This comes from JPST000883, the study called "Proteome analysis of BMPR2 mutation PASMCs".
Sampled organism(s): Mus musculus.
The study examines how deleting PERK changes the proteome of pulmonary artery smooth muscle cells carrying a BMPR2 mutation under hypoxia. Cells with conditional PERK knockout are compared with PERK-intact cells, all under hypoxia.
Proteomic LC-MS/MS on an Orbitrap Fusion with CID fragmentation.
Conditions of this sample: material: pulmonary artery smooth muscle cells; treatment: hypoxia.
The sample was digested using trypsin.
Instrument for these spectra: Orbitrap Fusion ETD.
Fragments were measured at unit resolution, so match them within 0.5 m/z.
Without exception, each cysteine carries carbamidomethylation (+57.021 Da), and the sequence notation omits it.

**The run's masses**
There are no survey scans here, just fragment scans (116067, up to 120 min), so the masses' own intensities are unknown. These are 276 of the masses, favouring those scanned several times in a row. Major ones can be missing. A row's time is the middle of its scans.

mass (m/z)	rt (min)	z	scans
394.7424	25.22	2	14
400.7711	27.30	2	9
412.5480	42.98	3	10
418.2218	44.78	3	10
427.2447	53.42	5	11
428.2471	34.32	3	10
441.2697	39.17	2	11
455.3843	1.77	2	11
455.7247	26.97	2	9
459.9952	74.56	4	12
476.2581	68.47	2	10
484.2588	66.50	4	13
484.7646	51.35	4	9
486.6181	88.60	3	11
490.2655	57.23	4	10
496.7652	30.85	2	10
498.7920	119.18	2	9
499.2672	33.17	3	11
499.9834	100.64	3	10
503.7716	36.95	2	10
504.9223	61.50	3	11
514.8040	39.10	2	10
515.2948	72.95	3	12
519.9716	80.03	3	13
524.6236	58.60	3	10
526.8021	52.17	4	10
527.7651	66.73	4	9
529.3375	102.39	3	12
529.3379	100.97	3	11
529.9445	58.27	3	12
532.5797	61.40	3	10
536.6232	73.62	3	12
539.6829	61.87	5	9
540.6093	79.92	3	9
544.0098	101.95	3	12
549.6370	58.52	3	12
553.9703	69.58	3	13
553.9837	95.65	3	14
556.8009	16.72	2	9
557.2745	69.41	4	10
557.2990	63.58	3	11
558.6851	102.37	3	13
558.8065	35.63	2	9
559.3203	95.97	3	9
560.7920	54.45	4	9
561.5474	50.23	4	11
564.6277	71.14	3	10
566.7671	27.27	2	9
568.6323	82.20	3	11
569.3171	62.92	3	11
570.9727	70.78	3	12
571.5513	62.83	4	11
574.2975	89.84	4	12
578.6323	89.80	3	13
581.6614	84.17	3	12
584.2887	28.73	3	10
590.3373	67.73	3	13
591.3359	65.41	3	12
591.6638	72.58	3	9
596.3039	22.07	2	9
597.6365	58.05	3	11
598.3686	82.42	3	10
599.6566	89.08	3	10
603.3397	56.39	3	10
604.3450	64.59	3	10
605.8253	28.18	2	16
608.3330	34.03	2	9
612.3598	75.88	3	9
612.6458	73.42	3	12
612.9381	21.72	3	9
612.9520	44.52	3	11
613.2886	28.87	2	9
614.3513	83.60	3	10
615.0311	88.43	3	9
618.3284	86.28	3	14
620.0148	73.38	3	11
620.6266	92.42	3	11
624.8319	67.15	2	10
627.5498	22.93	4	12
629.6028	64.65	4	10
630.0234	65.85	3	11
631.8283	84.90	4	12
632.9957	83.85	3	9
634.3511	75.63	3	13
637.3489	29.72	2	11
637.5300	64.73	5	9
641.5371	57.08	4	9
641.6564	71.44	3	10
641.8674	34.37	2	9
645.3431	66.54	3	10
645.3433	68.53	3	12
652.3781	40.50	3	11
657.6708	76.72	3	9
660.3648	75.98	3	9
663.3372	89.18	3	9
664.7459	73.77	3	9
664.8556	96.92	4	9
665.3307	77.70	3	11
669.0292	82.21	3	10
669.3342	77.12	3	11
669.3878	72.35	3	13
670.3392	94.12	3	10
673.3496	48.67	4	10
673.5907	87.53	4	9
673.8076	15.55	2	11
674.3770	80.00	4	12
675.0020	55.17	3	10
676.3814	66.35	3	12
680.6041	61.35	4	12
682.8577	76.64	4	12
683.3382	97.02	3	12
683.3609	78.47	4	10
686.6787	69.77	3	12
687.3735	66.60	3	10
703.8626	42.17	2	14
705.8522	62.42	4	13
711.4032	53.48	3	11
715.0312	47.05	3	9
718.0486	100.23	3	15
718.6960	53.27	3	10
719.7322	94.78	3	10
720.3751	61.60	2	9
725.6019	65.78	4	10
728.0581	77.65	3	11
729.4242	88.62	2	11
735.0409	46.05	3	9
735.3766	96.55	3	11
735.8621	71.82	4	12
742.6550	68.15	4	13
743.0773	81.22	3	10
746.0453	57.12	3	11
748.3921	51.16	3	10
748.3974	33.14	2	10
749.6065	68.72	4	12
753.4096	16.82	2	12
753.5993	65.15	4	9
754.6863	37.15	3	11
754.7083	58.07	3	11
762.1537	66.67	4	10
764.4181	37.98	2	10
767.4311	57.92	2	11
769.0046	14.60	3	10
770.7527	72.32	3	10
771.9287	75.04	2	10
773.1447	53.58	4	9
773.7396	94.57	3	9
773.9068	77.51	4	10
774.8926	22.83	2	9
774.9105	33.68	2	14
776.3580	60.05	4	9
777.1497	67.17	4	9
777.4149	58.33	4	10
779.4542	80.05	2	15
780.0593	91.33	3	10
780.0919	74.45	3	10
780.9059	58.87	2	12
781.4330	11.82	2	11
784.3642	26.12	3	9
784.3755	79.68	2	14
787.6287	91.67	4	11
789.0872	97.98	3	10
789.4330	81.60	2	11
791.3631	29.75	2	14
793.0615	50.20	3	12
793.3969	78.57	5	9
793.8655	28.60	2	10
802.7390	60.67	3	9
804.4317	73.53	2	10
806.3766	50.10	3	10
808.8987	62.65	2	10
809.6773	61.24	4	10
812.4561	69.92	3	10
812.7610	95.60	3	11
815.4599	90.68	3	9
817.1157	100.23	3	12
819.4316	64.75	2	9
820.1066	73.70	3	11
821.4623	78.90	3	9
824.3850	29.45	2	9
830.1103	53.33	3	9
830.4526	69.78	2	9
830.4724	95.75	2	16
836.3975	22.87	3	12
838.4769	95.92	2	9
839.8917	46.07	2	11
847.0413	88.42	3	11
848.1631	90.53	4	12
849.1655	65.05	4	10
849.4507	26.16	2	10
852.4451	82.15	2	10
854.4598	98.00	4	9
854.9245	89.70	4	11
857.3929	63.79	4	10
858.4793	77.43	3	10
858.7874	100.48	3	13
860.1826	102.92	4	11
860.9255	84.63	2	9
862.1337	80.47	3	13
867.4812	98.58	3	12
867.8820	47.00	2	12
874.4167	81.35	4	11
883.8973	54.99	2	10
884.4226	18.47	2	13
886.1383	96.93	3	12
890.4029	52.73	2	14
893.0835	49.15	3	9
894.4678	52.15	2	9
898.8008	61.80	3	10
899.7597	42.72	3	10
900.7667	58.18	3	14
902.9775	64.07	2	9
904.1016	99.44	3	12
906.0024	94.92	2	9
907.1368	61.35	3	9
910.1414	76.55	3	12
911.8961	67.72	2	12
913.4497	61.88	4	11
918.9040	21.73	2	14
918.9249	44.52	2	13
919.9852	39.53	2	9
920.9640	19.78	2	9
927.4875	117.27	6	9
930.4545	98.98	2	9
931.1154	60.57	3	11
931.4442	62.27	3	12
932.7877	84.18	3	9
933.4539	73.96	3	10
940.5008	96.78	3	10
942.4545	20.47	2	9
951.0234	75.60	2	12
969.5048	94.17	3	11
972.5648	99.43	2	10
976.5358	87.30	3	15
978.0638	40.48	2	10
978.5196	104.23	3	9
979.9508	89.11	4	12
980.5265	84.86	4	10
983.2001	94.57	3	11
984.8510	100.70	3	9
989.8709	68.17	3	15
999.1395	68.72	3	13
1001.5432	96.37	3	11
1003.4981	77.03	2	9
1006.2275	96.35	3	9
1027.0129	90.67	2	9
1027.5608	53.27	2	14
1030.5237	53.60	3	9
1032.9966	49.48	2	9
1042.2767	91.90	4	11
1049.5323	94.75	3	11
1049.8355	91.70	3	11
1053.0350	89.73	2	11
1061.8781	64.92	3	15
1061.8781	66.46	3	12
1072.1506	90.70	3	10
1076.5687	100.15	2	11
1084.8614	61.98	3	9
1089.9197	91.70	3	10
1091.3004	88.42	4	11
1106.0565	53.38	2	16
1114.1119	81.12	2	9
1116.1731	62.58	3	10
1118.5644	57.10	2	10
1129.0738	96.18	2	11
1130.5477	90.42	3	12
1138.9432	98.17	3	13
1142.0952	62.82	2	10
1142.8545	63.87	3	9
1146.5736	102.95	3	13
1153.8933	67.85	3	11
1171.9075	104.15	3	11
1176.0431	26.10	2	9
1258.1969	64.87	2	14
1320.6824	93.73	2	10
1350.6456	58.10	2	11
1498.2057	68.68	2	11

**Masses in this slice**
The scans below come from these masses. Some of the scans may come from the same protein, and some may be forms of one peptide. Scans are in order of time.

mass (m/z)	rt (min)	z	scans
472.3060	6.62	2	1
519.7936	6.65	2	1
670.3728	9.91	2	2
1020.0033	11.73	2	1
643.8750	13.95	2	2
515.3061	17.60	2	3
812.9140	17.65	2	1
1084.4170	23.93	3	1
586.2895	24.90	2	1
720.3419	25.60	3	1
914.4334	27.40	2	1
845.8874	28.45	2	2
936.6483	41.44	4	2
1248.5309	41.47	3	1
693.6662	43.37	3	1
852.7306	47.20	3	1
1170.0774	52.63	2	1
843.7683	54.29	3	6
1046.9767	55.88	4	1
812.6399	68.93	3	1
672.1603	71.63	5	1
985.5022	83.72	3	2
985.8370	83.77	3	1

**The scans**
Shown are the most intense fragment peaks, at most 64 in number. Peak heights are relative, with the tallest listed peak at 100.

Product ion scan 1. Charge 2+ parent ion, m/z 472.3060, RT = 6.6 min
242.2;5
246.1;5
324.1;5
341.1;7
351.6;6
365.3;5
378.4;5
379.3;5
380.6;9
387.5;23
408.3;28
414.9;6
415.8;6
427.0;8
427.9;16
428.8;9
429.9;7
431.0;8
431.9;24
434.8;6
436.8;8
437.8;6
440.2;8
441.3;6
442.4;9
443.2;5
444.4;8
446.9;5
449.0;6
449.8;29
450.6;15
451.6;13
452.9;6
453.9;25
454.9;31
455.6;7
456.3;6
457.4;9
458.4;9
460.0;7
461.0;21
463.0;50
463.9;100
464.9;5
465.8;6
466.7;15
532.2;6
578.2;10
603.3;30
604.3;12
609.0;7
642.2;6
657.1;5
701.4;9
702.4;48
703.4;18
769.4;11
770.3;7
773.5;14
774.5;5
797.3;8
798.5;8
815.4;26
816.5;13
Explained peaks:
| m/z | ion |
|---|---|
| 463.0 | p-H2O++ |
| 702.4 | y7+ |
| 603.3 | y6+ |
| 408.3 | y8++ |
| 815.4 | y8+ |
| 703.4 | y7+ isotope |
| 816.5 | y8+ isotope |
| 604.3 | y6+ isotope |
| 769.4 | b8+ |
| 770.3 | b8+ isotope |
| 351.6 | y7++ |
| 532.2 | y5+ |
| 324.1 | b3-NH3+ |
| 242.2 | b2+ |
Best match: KLVAATGKR
Match confidence: 0.99

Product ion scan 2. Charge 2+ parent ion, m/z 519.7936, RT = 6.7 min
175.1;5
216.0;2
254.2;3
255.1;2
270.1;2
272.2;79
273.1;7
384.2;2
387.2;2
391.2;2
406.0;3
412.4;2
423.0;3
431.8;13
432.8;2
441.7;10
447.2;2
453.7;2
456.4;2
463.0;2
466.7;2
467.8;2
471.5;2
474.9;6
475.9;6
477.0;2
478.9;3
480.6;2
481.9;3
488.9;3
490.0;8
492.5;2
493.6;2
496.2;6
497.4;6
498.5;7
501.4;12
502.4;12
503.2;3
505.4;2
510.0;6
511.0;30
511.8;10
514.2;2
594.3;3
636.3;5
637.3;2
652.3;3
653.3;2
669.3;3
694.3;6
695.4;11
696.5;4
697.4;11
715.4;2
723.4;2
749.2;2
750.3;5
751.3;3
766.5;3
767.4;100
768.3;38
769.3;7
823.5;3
Explained peaks:
| m/z | ion |
|---|---|
| 767.4 | b6+ |
| 272.2 | y2+ |
| 768.3 | b6+ isotope |
| 511.0 | p-H2O++ |
| 496.2 | b4+ |
| 750.3 | b6-NH3+ |
| 175.1 | y1+ |
| 254.2 | y2-H2O+ |
| 652.3 | b5+ |
| 270.1 | b2+ |
| 387.2 | y3+ |
Best match: LRPERDPR
Match confidence: 0.85
Alternative assignments: something unlisted (prob. 0.15)

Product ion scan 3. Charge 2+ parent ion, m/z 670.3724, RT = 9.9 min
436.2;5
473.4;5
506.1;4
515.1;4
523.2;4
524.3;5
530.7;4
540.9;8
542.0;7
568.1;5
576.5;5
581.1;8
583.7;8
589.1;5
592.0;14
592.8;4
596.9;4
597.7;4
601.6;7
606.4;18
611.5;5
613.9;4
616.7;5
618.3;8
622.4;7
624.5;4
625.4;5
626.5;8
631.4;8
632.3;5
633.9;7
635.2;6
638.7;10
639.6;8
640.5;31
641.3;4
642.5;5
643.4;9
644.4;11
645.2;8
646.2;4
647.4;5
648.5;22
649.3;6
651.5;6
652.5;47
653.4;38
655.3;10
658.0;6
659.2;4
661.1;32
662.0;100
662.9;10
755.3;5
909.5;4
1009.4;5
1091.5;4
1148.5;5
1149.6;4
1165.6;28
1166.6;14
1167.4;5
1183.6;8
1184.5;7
Explained peaks:
| m/z | ion |
|---|---|
| 661.1 | p-H2O++ |
| 1165.6 | b10+ |
| 606.4 | y10++ |
| 1166.6 | b10+ isotope |
| 540.9 | y9++ |
| 1009.4 | b9+ |
| 1148.5 | b10-NH3+ |
| 909.5 | y7+ |
| 1149.6 | b10-NH3+ isotope |
Best match: KMGNHLTNLRR
Match confidence: 0.98

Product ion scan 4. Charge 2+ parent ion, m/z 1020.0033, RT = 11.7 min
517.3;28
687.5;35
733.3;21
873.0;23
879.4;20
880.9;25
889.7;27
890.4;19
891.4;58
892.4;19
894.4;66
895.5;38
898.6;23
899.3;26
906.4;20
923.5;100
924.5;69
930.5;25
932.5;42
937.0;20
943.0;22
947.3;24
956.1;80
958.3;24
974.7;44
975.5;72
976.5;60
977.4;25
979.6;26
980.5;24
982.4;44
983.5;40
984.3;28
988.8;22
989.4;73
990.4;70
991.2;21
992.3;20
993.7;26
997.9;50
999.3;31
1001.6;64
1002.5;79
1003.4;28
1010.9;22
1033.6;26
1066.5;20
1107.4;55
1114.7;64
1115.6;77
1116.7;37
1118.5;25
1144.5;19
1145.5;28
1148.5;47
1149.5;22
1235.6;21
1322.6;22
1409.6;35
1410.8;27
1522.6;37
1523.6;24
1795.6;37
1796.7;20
Explained peaks:
| m/z | ion |
|---|---|
| 956.1 | y18++ |
| 891.4 | y9+ |
| 1107.4 | y11+ |
| 1148.5 | b10+ |
| 932.5 | b8+ |
| 1795.6 | b17+ |
| 1522.6 | b14+ |
| 1409.6 | y14+ |
| 517.3 | y5+ |
| 1410.8 | y14+ isotope |
| 899.3 | y17++ |
| 1033.6 | b9+ |
| 1523.6 | b14+ isotope |
| 898.6 | b17++ |
| 1322.6 | y13+ |
| 1149.5 | b10+ isotope |
| 1010.9 | p-H2O++ |
| 1235.6 | y12+ or b11+ |
| 733.3 | y7+ |
| 1796.7 | b17+ isotope |
| 892.4 | y9+ isotope |
Best match: KLQEMSSKTDSATDTTAPK
Match confidence: 0.99

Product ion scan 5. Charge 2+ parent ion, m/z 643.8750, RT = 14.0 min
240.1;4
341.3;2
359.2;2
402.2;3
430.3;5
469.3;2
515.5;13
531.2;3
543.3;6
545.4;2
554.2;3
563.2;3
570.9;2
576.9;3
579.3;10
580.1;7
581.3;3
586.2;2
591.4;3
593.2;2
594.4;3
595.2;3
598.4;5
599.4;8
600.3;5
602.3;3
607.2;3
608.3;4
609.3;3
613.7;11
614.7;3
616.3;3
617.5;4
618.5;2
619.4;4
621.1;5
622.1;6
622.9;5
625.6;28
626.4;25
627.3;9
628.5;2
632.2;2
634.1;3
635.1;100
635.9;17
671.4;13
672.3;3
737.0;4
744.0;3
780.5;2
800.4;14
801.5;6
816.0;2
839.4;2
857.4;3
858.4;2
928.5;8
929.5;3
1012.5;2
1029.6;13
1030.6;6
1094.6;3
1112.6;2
Explained peaks:
| m/z | ion |
|---|---|
| 635.1 | p-H2O++ |
| 800.4 | y7+ |
| 671.4 | y6+ |
| 515.5 | y9++ |
| 1029.6 | y9+ |
| 579.3 | y10++ |
| 1030.6 | y9+ isotope |
| 801.5 | y7+ isotope |
| 543.3 | y5+ |
| 598.4 | b5-H2O+ |
| 430.3 | y4+ |
| 240.1 | b2-H2O+ |
| 616.3 | b5+ |
| 672.3 | y6+ isotope |
| 1094.6 | b10-H2O+ |
| 857.4 | b7+ |
| 839.4 | b7-H2O+ |
| 1112.6 | b10+ |
| 469.3 | b4-H2O+ |
Best match: EKTKEQLAALR
Match confidence: 0.99

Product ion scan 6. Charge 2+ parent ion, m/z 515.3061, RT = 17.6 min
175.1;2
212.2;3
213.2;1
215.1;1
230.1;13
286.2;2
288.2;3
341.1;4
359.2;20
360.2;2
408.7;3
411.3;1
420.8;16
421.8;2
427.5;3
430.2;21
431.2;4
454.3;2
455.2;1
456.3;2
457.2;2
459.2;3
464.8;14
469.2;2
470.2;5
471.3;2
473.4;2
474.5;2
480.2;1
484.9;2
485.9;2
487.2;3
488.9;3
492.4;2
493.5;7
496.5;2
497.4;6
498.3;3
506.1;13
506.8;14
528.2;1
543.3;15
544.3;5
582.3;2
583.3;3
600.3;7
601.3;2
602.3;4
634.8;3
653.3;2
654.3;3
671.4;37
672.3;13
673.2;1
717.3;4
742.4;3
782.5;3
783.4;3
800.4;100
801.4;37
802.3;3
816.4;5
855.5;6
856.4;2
Against scan 5, this peptide measures about 257.14 Da lighter. Recurring here: that scan's y4+, y5+, y6+ and y7+. Shifted by that mass: that scan's b7+ to 600.3 (b5+ here), b10+ to 855.5 (b8+ here).
Explained peaks:
| m/z | ion |
|---|---|
| 800.4 | y7+ |
| 671.4 | y6+ |
| 801.4 | y7+ isotope |
| 430.2 | y4+ |
| 359.2 | b3+ or y3+ |
| 543.3 | y5+ |
| 464.8 | y8++ |
| 230.1 | b2+ |
| 672.3 | y6+ isotope |
| 506.1 | p-H2O++ |
| 600.3 | b5+ |
| 855.5 | b8+ |
| 470.2 | b4-NH3+ |
| 544.3 | y5+ isotope |
| 431.2 | y4+ isotope |
| 487.2 | b4+ |
| 212.2 | b2-H2O+ |
| 583.3 | b5-NH3+ |
| 782.5 | y7-H2O+ |
| 459.2 | a4+ |
| 742.4 | b7+ |
| 288.2 | y2+ |
| 856.4 | b8+ isotope |
| 601.3 | b5+ isotope |
| 471.3 | b4-NH3+ isotope |
| 175.1 | y1+ |
Best match: TKEQLAALR
Match confidence: 0.99

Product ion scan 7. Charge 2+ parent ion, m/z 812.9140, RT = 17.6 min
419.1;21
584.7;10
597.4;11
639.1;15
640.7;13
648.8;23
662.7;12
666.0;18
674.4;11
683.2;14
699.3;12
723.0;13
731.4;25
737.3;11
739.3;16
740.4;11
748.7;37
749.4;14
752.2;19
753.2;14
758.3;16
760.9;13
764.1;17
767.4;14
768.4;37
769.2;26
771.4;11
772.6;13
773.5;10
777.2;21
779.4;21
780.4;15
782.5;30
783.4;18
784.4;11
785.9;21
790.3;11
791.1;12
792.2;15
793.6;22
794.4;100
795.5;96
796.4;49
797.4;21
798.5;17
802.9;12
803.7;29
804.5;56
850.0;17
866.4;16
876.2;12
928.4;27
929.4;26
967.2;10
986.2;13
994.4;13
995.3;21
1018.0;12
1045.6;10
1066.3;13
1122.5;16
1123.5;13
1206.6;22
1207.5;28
Explained peaks:
| m/z | ion |
|---|---|
| 803.7 | p-H2O++ |
| 1206.6 | y11+ |
| 419.1 | b3+ |
| 752.2 | b6+ |
| 866.4 | b7+ |
| 1122.5 | b10+ |
| 639.1 | b5+ |
| 994.4 | b8+ |
| 1123.5 | b10+ isotope |
Best match: RFDGYLNQGANNKK
Match confidence: 0.90

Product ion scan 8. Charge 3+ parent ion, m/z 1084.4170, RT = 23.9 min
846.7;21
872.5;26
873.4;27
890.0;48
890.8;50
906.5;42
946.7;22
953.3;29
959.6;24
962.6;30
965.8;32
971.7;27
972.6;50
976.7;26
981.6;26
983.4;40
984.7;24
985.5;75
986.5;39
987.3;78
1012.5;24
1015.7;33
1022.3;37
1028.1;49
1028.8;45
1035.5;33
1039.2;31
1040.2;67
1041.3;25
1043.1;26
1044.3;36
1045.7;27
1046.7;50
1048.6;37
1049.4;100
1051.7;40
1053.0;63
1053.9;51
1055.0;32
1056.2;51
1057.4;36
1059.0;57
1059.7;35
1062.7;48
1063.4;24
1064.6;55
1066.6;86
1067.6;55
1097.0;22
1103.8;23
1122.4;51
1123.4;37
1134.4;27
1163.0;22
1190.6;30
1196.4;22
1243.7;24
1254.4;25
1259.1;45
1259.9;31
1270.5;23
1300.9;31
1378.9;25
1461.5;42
Explained peaks:
| m/z | ion |
|---|---|
| 985.5 | y17++ or b8+ |
| 1122.4 | b9+ |
| 1259.1 | y21++ |
| 1461.5 | y24++ |
| 1123.4 | b9+ isotope |
| 1190.6 | y20++ |
| 1134.4 | y19++ |
| 1043.1 | b17-H2O++ |
| 1378.9 | b23++ |
| 1254.4 | a10+ |
| 1012.5 | y9+ |
Best match: AVCCEDHIHCCPAGFQCHTEKGTCEMG
Match confidence: 0.80
Alternative assignments: something unlisted (prob. 0.20)

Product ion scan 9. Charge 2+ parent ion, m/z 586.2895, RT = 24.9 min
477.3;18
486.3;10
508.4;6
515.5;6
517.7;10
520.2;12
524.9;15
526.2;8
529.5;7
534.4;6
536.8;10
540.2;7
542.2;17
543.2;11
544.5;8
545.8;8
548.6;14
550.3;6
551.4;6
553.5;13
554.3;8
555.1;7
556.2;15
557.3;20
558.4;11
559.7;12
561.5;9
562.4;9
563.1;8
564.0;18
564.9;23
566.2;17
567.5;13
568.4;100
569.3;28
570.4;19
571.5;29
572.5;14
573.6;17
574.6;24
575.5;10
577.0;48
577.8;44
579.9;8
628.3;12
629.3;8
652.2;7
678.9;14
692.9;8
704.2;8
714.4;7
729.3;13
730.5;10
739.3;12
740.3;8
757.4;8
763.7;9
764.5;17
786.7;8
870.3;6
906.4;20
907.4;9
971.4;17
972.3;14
Explained peaks: none made
Best match: not identified

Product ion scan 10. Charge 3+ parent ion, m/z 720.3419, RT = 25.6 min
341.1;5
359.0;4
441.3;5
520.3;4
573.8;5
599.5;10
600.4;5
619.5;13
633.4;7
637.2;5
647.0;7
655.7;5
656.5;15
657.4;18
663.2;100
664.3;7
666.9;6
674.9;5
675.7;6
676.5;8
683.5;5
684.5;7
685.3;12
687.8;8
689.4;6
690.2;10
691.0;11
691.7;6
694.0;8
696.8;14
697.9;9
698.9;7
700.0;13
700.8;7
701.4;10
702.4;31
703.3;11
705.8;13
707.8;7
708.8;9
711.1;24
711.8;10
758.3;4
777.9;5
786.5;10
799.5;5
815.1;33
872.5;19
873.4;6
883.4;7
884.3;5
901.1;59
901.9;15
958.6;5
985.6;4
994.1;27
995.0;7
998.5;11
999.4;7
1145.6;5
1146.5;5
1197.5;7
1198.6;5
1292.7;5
Explained peaks:
| m/z | ion |
|---|---|
| 663.2 | y19+++ |
| 901.1 | y18++ or b18++ |
| 815.1 | y16++ |
| 702.4 | y6+ |
| 994.1 | y19++ |
| 872.5 | y17++ |
| 696.8 | y20+++ |
| 685.3 | y6-NH3+ |
| 703.3 | y6+ isotope |
| 786.5 | y15++ |
| 1145.6 | b12+ |
| 1146.5 | b12+ isotope |
Best match: ATWGDGGDNSPSNVVSKQPSR
Match confidence: 0.99

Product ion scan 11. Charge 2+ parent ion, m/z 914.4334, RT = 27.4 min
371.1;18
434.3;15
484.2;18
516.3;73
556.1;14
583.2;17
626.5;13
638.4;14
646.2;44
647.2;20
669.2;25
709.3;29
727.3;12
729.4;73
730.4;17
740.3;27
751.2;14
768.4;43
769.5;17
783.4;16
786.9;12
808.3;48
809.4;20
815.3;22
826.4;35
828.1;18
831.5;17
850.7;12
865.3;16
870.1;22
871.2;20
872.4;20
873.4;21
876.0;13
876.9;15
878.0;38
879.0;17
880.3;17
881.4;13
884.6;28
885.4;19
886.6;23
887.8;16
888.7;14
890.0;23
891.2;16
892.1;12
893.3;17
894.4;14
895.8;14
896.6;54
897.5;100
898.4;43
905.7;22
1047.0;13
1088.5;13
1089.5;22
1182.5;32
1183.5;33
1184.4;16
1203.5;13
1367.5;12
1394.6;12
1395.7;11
Explained peaks:
| m/z | ion |
|---|---|
| 646.2 | y6+ |
| 1182.5 | b10+ |
| 740.3 | b6+ |
| 905.7 | p-H2O++ |
| 647.2 | y6+ isotope |
| 880.3 | b8-H2O+ |
| 783.4 | y7+ |
| 434.3 | y4+ or a4+ |
| 1088.5 | y10+ |
| 1203.5 | y11+ |
| 1394.6 | b12+ |
| 1395.7 | b12+ isotope |
Best match: AKYVYDSAFHPDTGEK
Match confidence: 0.99

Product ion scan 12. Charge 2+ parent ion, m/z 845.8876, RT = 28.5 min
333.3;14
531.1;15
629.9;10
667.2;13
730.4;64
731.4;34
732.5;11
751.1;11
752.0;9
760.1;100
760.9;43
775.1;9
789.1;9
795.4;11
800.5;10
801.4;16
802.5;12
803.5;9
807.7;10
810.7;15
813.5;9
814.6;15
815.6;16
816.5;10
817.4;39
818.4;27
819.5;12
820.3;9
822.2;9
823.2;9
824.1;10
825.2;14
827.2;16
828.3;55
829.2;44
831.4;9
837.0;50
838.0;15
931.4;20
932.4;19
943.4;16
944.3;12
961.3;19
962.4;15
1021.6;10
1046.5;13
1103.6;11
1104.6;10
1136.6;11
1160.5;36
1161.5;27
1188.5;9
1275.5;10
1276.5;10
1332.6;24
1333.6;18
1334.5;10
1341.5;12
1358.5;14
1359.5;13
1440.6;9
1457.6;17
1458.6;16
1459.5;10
Explained peaks:
| m/z | ion |
|---|---|
| 760.1 | y15++ |
| 730.4 | y7+ |
| 837.0 | p-H2O++ |
| 817.4 | y8+ |
| 1160.5 | y12+ |
| 731.4 | y7+ isotope |
| 1161.5 | y12+ isotope |
| 1332.6 | y14+ |
| 931.4 | y9+ |
| 961.3 | b10+ |
| 1333.6 | y14+ isotope |
| 1457.6 | b15+ |
| 943.4 | b10-H2O+ |
| 1458.6 | b15+ isotope |
| 531.1 | b5+ |
| 1358.5 | b14+ |
| 333.3 | y3+ |
| 1046.5 | y10+ |
| 1359.5 | b14+ isotope |
| 1341.5 | b14-NH3+ |
| 1103.6 | y11+ |
| 1275.5 | y13+ |
| 1276.5 | y13+ isotope |
| 1440.6 | b15-NH3+ |
Best match: ATWGDGGDNSPSNVVSK
Match confidence: 0.99

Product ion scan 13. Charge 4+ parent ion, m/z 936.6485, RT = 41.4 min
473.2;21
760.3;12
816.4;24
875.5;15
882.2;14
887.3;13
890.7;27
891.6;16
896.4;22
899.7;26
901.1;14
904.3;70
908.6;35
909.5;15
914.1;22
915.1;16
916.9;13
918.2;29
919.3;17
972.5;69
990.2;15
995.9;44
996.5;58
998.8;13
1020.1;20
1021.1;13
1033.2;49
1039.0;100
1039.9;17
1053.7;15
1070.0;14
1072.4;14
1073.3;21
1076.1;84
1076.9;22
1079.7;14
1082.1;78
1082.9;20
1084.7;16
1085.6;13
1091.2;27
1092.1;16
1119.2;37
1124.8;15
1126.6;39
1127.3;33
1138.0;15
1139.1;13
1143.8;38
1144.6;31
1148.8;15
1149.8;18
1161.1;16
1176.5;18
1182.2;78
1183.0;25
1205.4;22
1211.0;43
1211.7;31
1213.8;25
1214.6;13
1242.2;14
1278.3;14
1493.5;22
Explained peaks:
| m/z | ion |
|---|---|
| 1039.0 | y27+++ |
| 1182.2 | y31+++ |
| 1082.1 | y28+++ |
| 972.5 | y25+++ |
| 995.9 | y26+++ |
| 1211.0 | y32+++ |
| 1143.8 | y30+++ |
| 918.2 | b16++ |
| 1091.2 | b29+++ |
| 1213.8 | y21++ |
| 1493.5 | y26++ |
| 473.2 | y4+ |
| 1020.1 | y18++ |
| 1084.7 | y19++ |
| 1124.8 | y29+++ |
| 1278.3 | y22++ |
Best match: ISDGQEEADDEEEEEEEEITKTSGNPKHDPEDL
Match confidence: 0.90

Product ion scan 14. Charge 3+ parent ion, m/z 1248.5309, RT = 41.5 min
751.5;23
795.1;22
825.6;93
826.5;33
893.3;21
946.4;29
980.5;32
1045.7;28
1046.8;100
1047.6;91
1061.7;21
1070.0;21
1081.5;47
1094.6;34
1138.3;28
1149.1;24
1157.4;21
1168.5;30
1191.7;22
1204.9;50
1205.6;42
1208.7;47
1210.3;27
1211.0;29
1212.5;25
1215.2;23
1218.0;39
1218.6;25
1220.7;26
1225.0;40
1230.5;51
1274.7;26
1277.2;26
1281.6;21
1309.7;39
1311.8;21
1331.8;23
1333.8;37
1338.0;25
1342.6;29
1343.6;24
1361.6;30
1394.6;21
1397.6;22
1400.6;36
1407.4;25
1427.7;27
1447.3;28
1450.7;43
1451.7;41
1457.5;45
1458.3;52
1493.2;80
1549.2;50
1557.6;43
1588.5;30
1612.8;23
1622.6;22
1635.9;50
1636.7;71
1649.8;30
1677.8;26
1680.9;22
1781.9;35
Explained peaks:
| m/z | ion |
|---|---|
| 1046.8 | b18++ |
| 1493.2 | y26++ |
| 1208.7 | y11+ |
| 1457.5 | y25++ |
| 1557.6 | y27++ |
| 1218.0 | b21++ |
| 1309.7 | y12+ |
| 1094.6 | b19-H2O++ |
| 1211.0 | y32+++ |
| 1342.6 | y23++ |
| 1149.1 | y20++ |
| 1331.8 | b24-H2O++ |
| 1397.6 | b25++ |
| 1622.6 | y28++ |
Best match: ISDGQEEADDEEEEEEEEITKTSGNPKHDPEDL
Match confidence: 0.90

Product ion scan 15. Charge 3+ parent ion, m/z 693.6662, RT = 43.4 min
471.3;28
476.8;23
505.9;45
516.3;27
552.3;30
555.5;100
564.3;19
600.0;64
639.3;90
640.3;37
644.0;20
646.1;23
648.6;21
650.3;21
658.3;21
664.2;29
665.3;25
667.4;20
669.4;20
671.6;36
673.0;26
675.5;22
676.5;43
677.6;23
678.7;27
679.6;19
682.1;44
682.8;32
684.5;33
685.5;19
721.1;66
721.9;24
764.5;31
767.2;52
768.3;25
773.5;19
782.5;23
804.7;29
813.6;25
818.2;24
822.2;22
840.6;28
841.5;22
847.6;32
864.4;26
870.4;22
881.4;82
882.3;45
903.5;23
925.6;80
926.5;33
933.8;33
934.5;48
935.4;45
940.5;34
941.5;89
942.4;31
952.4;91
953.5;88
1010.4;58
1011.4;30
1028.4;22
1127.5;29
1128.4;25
Explained peaks:
| m/z | ion |
|---|---|
| 952.4 | y8+ |
| 639.3 | y5+ |
| 941.5 | b9+ |
| 881.4 | y7+ |
| 721.1 | b14++ |
| 600.0 | b12++ |
| 767.2 | y6+ |
| 505.9 | b10-H2O++ |
| 882.3 | y7+ isotope |
| 640.3 | y5+ isotope |
| 933.8 | y17++ |
| 764.5 | b15++ |
| 942.4 | b9+ isotope |
| 552.3 | y4+ |
| 1127.5 | b11+ |
| 471.3 | b9++ |
| 516.3 | b5+ |
| 864.4 | y7-NH3+ |
| 1128.4 | b11+ isotope |
| 768.3 | y6+ isotope |
| 903.5 | b17++ |
| 782.5 | y14++ |
| 476.8 | y8++ |
| 822.2 | b16++ |
| 1028.4 | b10+ |
| 870.4 | b8+ |
| 669.4 | y12++ |
| 564.3 | b11++ |
Best match: LVGMDPEQASVANQSDYVR
Match confidence: 0.99

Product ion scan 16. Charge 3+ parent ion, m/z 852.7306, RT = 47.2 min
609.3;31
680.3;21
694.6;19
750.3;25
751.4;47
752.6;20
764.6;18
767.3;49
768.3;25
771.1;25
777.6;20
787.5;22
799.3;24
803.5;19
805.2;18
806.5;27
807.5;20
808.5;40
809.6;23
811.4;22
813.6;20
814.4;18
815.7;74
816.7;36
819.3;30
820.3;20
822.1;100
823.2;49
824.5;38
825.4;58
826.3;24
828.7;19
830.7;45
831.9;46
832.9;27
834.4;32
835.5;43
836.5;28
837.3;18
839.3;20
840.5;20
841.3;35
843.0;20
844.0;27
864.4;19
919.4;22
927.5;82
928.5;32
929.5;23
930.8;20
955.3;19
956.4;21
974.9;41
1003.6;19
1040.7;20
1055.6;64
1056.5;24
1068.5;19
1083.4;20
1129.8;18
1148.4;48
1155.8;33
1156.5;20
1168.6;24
Explained peaks:
| m/z | ion |
|---|---|
| 927.5 | y8+ |
| 815.7 | b13++ |
| 1055.6 | y9+ or y17++ |
| 767.3 | y7+ |
| 751.4 | b12++ |
| 974.9 | b16++ |
| 841.3 | b7+ |
| 928.5 | y8+ isotope |
| 609.3 | y5+ |
| 768.3 | y7+ isotope |
| 1168.6 | y10+ |
| 680.3 | y6+ |
| 955.3 | b8+ |
| 1068.5 | b9+ |
Best match: IGEFKHENLCCLQCSAGTYLR
Match confidence: 0.90

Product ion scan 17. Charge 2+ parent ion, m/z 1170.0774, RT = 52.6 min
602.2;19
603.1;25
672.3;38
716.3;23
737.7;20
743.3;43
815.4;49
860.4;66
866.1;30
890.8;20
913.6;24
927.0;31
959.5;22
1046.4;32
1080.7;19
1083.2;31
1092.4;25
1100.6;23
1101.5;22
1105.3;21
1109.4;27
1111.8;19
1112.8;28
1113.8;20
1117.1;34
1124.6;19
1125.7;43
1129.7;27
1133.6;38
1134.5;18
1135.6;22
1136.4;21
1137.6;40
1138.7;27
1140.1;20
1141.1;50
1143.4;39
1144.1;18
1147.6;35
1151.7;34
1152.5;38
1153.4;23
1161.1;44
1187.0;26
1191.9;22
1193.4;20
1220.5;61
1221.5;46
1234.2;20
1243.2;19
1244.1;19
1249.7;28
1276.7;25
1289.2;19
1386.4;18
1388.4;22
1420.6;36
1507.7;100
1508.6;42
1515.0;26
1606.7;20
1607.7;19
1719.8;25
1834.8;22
Explained peaks:
| m/z | ion |
|---|---|
| 1507.7 | y15+ |
| 860.4 | y17++ |
| 1220.5 | y12+ |
| 815.4 | b7-NH3+ |
| 1221.5 | y12+ isotope |
| 1161.1 | p-H2O++ |
| 743.3 | y7+ |
| 1508.6 | y15+ isotope |
| 672.3 | y6+ |
| 1133.6 | y11+ |
| 1420.6 | y14+ |
| 1046.4 | y10+ |
| 1083.2 | b21++ |
| 603.1 | b5-NH3+ |
| 1719.8 | y17+ |
| 716.3 | b6-NH3+ |
| 1834.8 | y18+ |
| 959.5 | y9+ |
| 1606.7 | y16+ |
| 602.2 | b5-H2O+ |
| 1607.7 | y16+ isotope |
| 1134.5 | y11+ isotope |
Best match: QNYVDLVSSLSSSSEAPSQGKR
Match confidence: 0.99

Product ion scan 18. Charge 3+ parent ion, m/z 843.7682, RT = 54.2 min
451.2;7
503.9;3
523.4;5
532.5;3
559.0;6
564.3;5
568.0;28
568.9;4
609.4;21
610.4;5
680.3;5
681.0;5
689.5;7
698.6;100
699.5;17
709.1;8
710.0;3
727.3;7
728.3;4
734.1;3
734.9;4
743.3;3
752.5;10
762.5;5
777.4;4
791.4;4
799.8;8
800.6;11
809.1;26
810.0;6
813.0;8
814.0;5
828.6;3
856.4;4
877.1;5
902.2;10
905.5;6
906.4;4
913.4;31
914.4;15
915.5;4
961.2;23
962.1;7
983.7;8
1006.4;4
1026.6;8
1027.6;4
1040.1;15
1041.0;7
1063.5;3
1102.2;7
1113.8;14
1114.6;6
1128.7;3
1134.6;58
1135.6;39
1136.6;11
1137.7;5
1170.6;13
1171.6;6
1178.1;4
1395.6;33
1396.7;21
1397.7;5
Explained peaks:
| m/z | ion |
|---|---|
| 698.6 | y12++ |
| 1134.6 | b12+ |
| 1135.6 | b12+ isotope |
| 1395.6 | y12+ |
| 913.4 | y7+ |
| 568.0 | b12++ |
| 809.1 | b17++ |
| 961.2 | y18++ |
| 1396.7 | y12+ isotope |
| 609.4 | b6+ |
| 914.4 | y7+ isotope |
| 1040.1 | b21++ |
| 1113.8 | b22++ |
| 1170.6 | y10+ |
| 902.2 | b19++ |
| 752.5 | b16++ |
| 709.1 | b15++ |
| 1026.6 | y8+ |
| 813.0 | y15++ |
| 983.7 | b20++ |
| 451.2 | y3+ |
| 727.3 | y5+ |
| 1102.2 | y21++ |
| 1171.6 | y10+ isotope |
| 905.5 | b9+ |
| 680.3 | b14++ |
| 610.4 | b6+ isotope |
| 877.1 | y16++ |
| 762.5 | y14++ |
| 564.3 | y4+ |
| 1027.6 | y8+ isotope |
| 728.3 | y5+ isotope |
| 777.4 | b8+ |
| 906.4 | b9+ isotope |
| 856.4 | y6+ |
| 734.1 | y13++ |
| 503.9 | b10++ |
| 1063.5 | b11+ |
Best match: RVAGPQPAQTGAPQGSLGEYLFER
Match confidence: 0.99

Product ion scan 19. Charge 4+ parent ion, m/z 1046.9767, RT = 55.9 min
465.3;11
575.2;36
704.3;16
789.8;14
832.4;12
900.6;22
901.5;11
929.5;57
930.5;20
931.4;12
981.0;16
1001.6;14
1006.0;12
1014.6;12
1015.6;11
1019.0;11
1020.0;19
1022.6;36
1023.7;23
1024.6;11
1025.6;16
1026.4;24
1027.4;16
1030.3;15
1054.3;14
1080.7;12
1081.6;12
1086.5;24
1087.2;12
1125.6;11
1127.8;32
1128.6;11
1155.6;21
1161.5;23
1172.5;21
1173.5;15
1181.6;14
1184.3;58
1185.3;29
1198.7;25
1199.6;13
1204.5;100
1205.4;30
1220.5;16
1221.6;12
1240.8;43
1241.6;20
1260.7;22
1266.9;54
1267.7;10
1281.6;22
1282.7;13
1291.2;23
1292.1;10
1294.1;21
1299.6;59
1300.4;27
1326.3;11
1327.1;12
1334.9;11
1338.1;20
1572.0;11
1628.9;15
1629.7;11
Explained peaks:
| m/z | ion |
|---|---|
| 1204.5 | b32+++ |
| 1299.6 | y33+++ or b34+++ |
| 1184.3 | b21++ |
| 929.5 | y7+ |
| 1240.8 | b22++ |
| 1022.6 | b18++ |
| 575.2 | y4+ |
| 1127.8 | b20++ |
| 1026.4 | y8-NH3+ |
| 1291.2 | b23++ |
| 1161.5 | b31+++ |
| 1172.5 | y9+ |
| 930.5 | y7+ isotope |
| 1027.4 | y8-NH3+ isotope |
| 1025.6 | y8-H2O+ |
| 1220.5 | b11+ |
| 704.3 | y5+ |
| 1173.5 | y9+ isotope |
| 1628.9 | b29++ |
| 789.8 | b21+++ |
| 1221.6 | b11+ isotope |
| 832.4 | y6+ |
| 1572.0 | b28++ |
| 1334.9 | b24++ |
| 465.3 | y7++ |
Best match: SSDSLESRDQDFPAHENQPLLLTSGCQENPQEWVDR
Match confidence: 0.98

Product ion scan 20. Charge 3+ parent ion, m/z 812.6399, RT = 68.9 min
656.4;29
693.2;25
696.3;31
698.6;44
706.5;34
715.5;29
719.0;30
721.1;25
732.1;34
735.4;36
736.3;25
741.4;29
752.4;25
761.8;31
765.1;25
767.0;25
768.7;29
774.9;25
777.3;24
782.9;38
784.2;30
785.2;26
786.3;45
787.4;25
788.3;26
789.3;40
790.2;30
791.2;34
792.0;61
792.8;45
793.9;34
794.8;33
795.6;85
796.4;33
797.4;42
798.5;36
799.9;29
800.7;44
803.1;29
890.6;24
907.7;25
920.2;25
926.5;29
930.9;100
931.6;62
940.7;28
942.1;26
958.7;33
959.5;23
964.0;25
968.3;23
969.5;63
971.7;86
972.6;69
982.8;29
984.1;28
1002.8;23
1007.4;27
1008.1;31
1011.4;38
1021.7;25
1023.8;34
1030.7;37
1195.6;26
Explained peaks: none made
Best match: no peptide assigned

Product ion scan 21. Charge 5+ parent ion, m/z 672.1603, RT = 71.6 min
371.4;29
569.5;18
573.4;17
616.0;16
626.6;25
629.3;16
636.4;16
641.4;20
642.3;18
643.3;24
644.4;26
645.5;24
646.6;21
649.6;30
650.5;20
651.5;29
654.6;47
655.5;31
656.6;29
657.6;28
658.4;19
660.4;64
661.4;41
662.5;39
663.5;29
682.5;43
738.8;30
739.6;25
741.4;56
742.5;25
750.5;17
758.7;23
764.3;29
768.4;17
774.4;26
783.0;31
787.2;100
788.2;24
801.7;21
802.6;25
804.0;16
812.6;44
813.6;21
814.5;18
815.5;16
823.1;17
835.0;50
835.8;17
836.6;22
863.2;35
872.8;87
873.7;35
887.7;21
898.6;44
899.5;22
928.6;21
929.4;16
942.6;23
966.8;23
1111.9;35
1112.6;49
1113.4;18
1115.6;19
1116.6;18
Explained peaks:
| m/z | ion |
|---|---|
| 872.8 | b23+++ |
| 741.4 | y7+ |
| 835.0 | b22+++ |
| 1111.9 | y20++ |
| 371.4 | y7++ |
| 774.4 | b7-H2O+ |
| 644.4 | y6+ |
| 742.5 | y7+ isotope |
| 573.4 | y5+ |
Best match: VLLSLEHGVWAPNLHFHNPNPEIPALLDGR with an M+1 precursor
Match confidence: 0.50
Alternative assignments: something unlisted (prob. 0.50)

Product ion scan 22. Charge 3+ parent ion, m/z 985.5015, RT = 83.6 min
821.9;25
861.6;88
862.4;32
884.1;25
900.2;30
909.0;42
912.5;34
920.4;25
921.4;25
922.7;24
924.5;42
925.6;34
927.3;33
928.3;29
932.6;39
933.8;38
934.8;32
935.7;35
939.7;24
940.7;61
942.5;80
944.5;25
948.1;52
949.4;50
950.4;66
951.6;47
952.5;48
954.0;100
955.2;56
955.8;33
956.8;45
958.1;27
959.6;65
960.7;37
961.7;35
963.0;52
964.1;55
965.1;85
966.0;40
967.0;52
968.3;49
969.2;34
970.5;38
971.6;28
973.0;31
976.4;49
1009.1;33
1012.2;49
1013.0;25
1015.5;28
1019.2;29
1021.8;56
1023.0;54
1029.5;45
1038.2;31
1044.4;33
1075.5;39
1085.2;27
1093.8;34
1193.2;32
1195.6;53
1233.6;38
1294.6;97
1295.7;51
Explained peaks:
| m/z | ion |
|---|---|
| 1294.6 | y12+ |
| 861.6 | y16++ |
| 1295.7 | y12+ isotope |
| 1012.2 | y19++ |
| 932.6 | b8+ |
| 1233.6 | b11+ |
| 1093.8 | y20++ |
| 927.3 | y17++ |
| 821.9 | b15-H2O++ |
Best match: WLKGQGVYLGMPGCLPAYDALAGEFIK
Match confidence: 0.90

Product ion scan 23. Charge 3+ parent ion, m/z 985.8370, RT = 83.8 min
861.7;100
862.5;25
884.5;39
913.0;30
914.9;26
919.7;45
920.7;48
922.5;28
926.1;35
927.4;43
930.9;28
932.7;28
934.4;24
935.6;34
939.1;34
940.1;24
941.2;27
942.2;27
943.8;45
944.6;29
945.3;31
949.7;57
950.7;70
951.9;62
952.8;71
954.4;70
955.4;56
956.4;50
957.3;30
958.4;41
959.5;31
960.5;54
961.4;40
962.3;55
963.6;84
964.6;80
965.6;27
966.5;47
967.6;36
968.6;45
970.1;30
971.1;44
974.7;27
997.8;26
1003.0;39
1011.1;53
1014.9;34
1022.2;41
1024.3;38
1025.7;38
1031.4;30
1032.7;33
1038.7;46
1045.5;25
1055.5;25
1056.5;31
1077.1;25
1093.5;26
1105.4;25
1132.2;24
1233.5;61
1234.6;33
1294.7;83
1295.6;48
Explained peaks:
| m/z | ion |
|---|---|
| 861.7 | y16++ |
| 963.6 | y9+ |
| 1294.7 | y12+ |
| 1233.5 | b11+ |
| 1295.6 | y12+ isotope |
| 1234.6 | b11+ isotope |
| 932.7 | b8+ |
| 1093.5 | y20++ |
| 914.9 | b17++ |
| 1045.5 | b9+ |
Best match: WLKGQGVYLGMPGCLPAYDALAGEFIK with an M+1 precursor
Match confidence: 0.90

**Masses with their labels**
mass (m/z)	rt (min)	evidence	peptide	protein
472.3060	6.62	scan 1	KLVAATGKR	Decr2
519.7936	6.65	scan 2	LRPERDPR	Trim28
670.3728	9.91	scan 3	KMGNHLTNLRR	Ftl1
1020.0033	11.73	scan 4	KLQEMSSKTDSATDTTAPK	Fasn
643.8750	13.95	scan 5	EKTKEQLAALR	Atp5if1
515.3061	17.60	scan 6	TKEQLAALR	Atp5if1
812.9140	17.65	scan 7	RFDGYLNQGANNKK	Slc27a4
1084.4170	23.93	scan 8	AVCCEDHIHCCPAGFQCHTEKGTCEMG (uncertain)	Grn, if the peptide is right
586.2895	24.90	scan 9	unknown	-
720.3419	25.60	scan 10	ATWGDGGDNSPSNVVSKQPSR	Snap23
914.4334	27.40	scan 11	AKYVYDSAFHPDTGEK	Sfxn3
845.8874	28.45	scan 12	ATWGDGGDNSPSNVVSK	Snap23
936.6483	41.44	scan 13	ISDGQEEADDEEEEEEEEITKTSGNPKHDPEDL	Cnpy4
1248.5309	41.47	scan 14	ISDGQEEADDEEEEEEEEITKTSGNPKHDPEDL	Cnpy4
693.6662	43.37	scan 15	LVGMDPEQASVANQSDYVR	Zdhhc20
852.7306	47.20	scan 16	IGEFKHENLCCLQCSAGTYLR	Tnfrsf26
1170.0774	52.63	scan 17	QNYVDLVSSLSSSSEAPSQGKR	Eci2
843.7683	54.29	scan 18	RVAGPQPAQTGAPQGSLGEYLFER	Ftl1
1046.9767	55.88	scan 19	SSDSLESRDQDFPAHENQPLLLTSGCQENPQEWVDR	a variant or close relative of Tor1aip1
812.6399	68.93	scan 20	unknown	-
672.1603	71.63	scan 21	VLLSLEHGVWAPNLHFHNPNPEIPALLDGR with an M+1 precursor (only a guess)	Fasn, if the peptide is right
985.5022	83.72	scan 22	WLKGQGVYLGMPGCLPAYDALAGEFIK	Erp29
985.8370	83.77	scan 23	WLKGQGVYLGMPGCLPAYDALAGEFIK with an M+1 precursor	Erp29

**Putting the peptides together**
- Scans 3 and 18: 2 peptides of Ferritin light chain 1 (Ftl1, P29391). These scans cover residues 144-177 of its 183 residues.
- Scans 5 and 6: 2 peptides of ATPase inhibitor, mitochondrial (Atp5if1, O35143). These scans cover residues 61-71 of its 106 residues.
- Scans 10 and 12: 2 peptides of Synaptosomal-associated protein 23 (Snap23, O09044). These scans cover residues 101-121 of its 210 residues.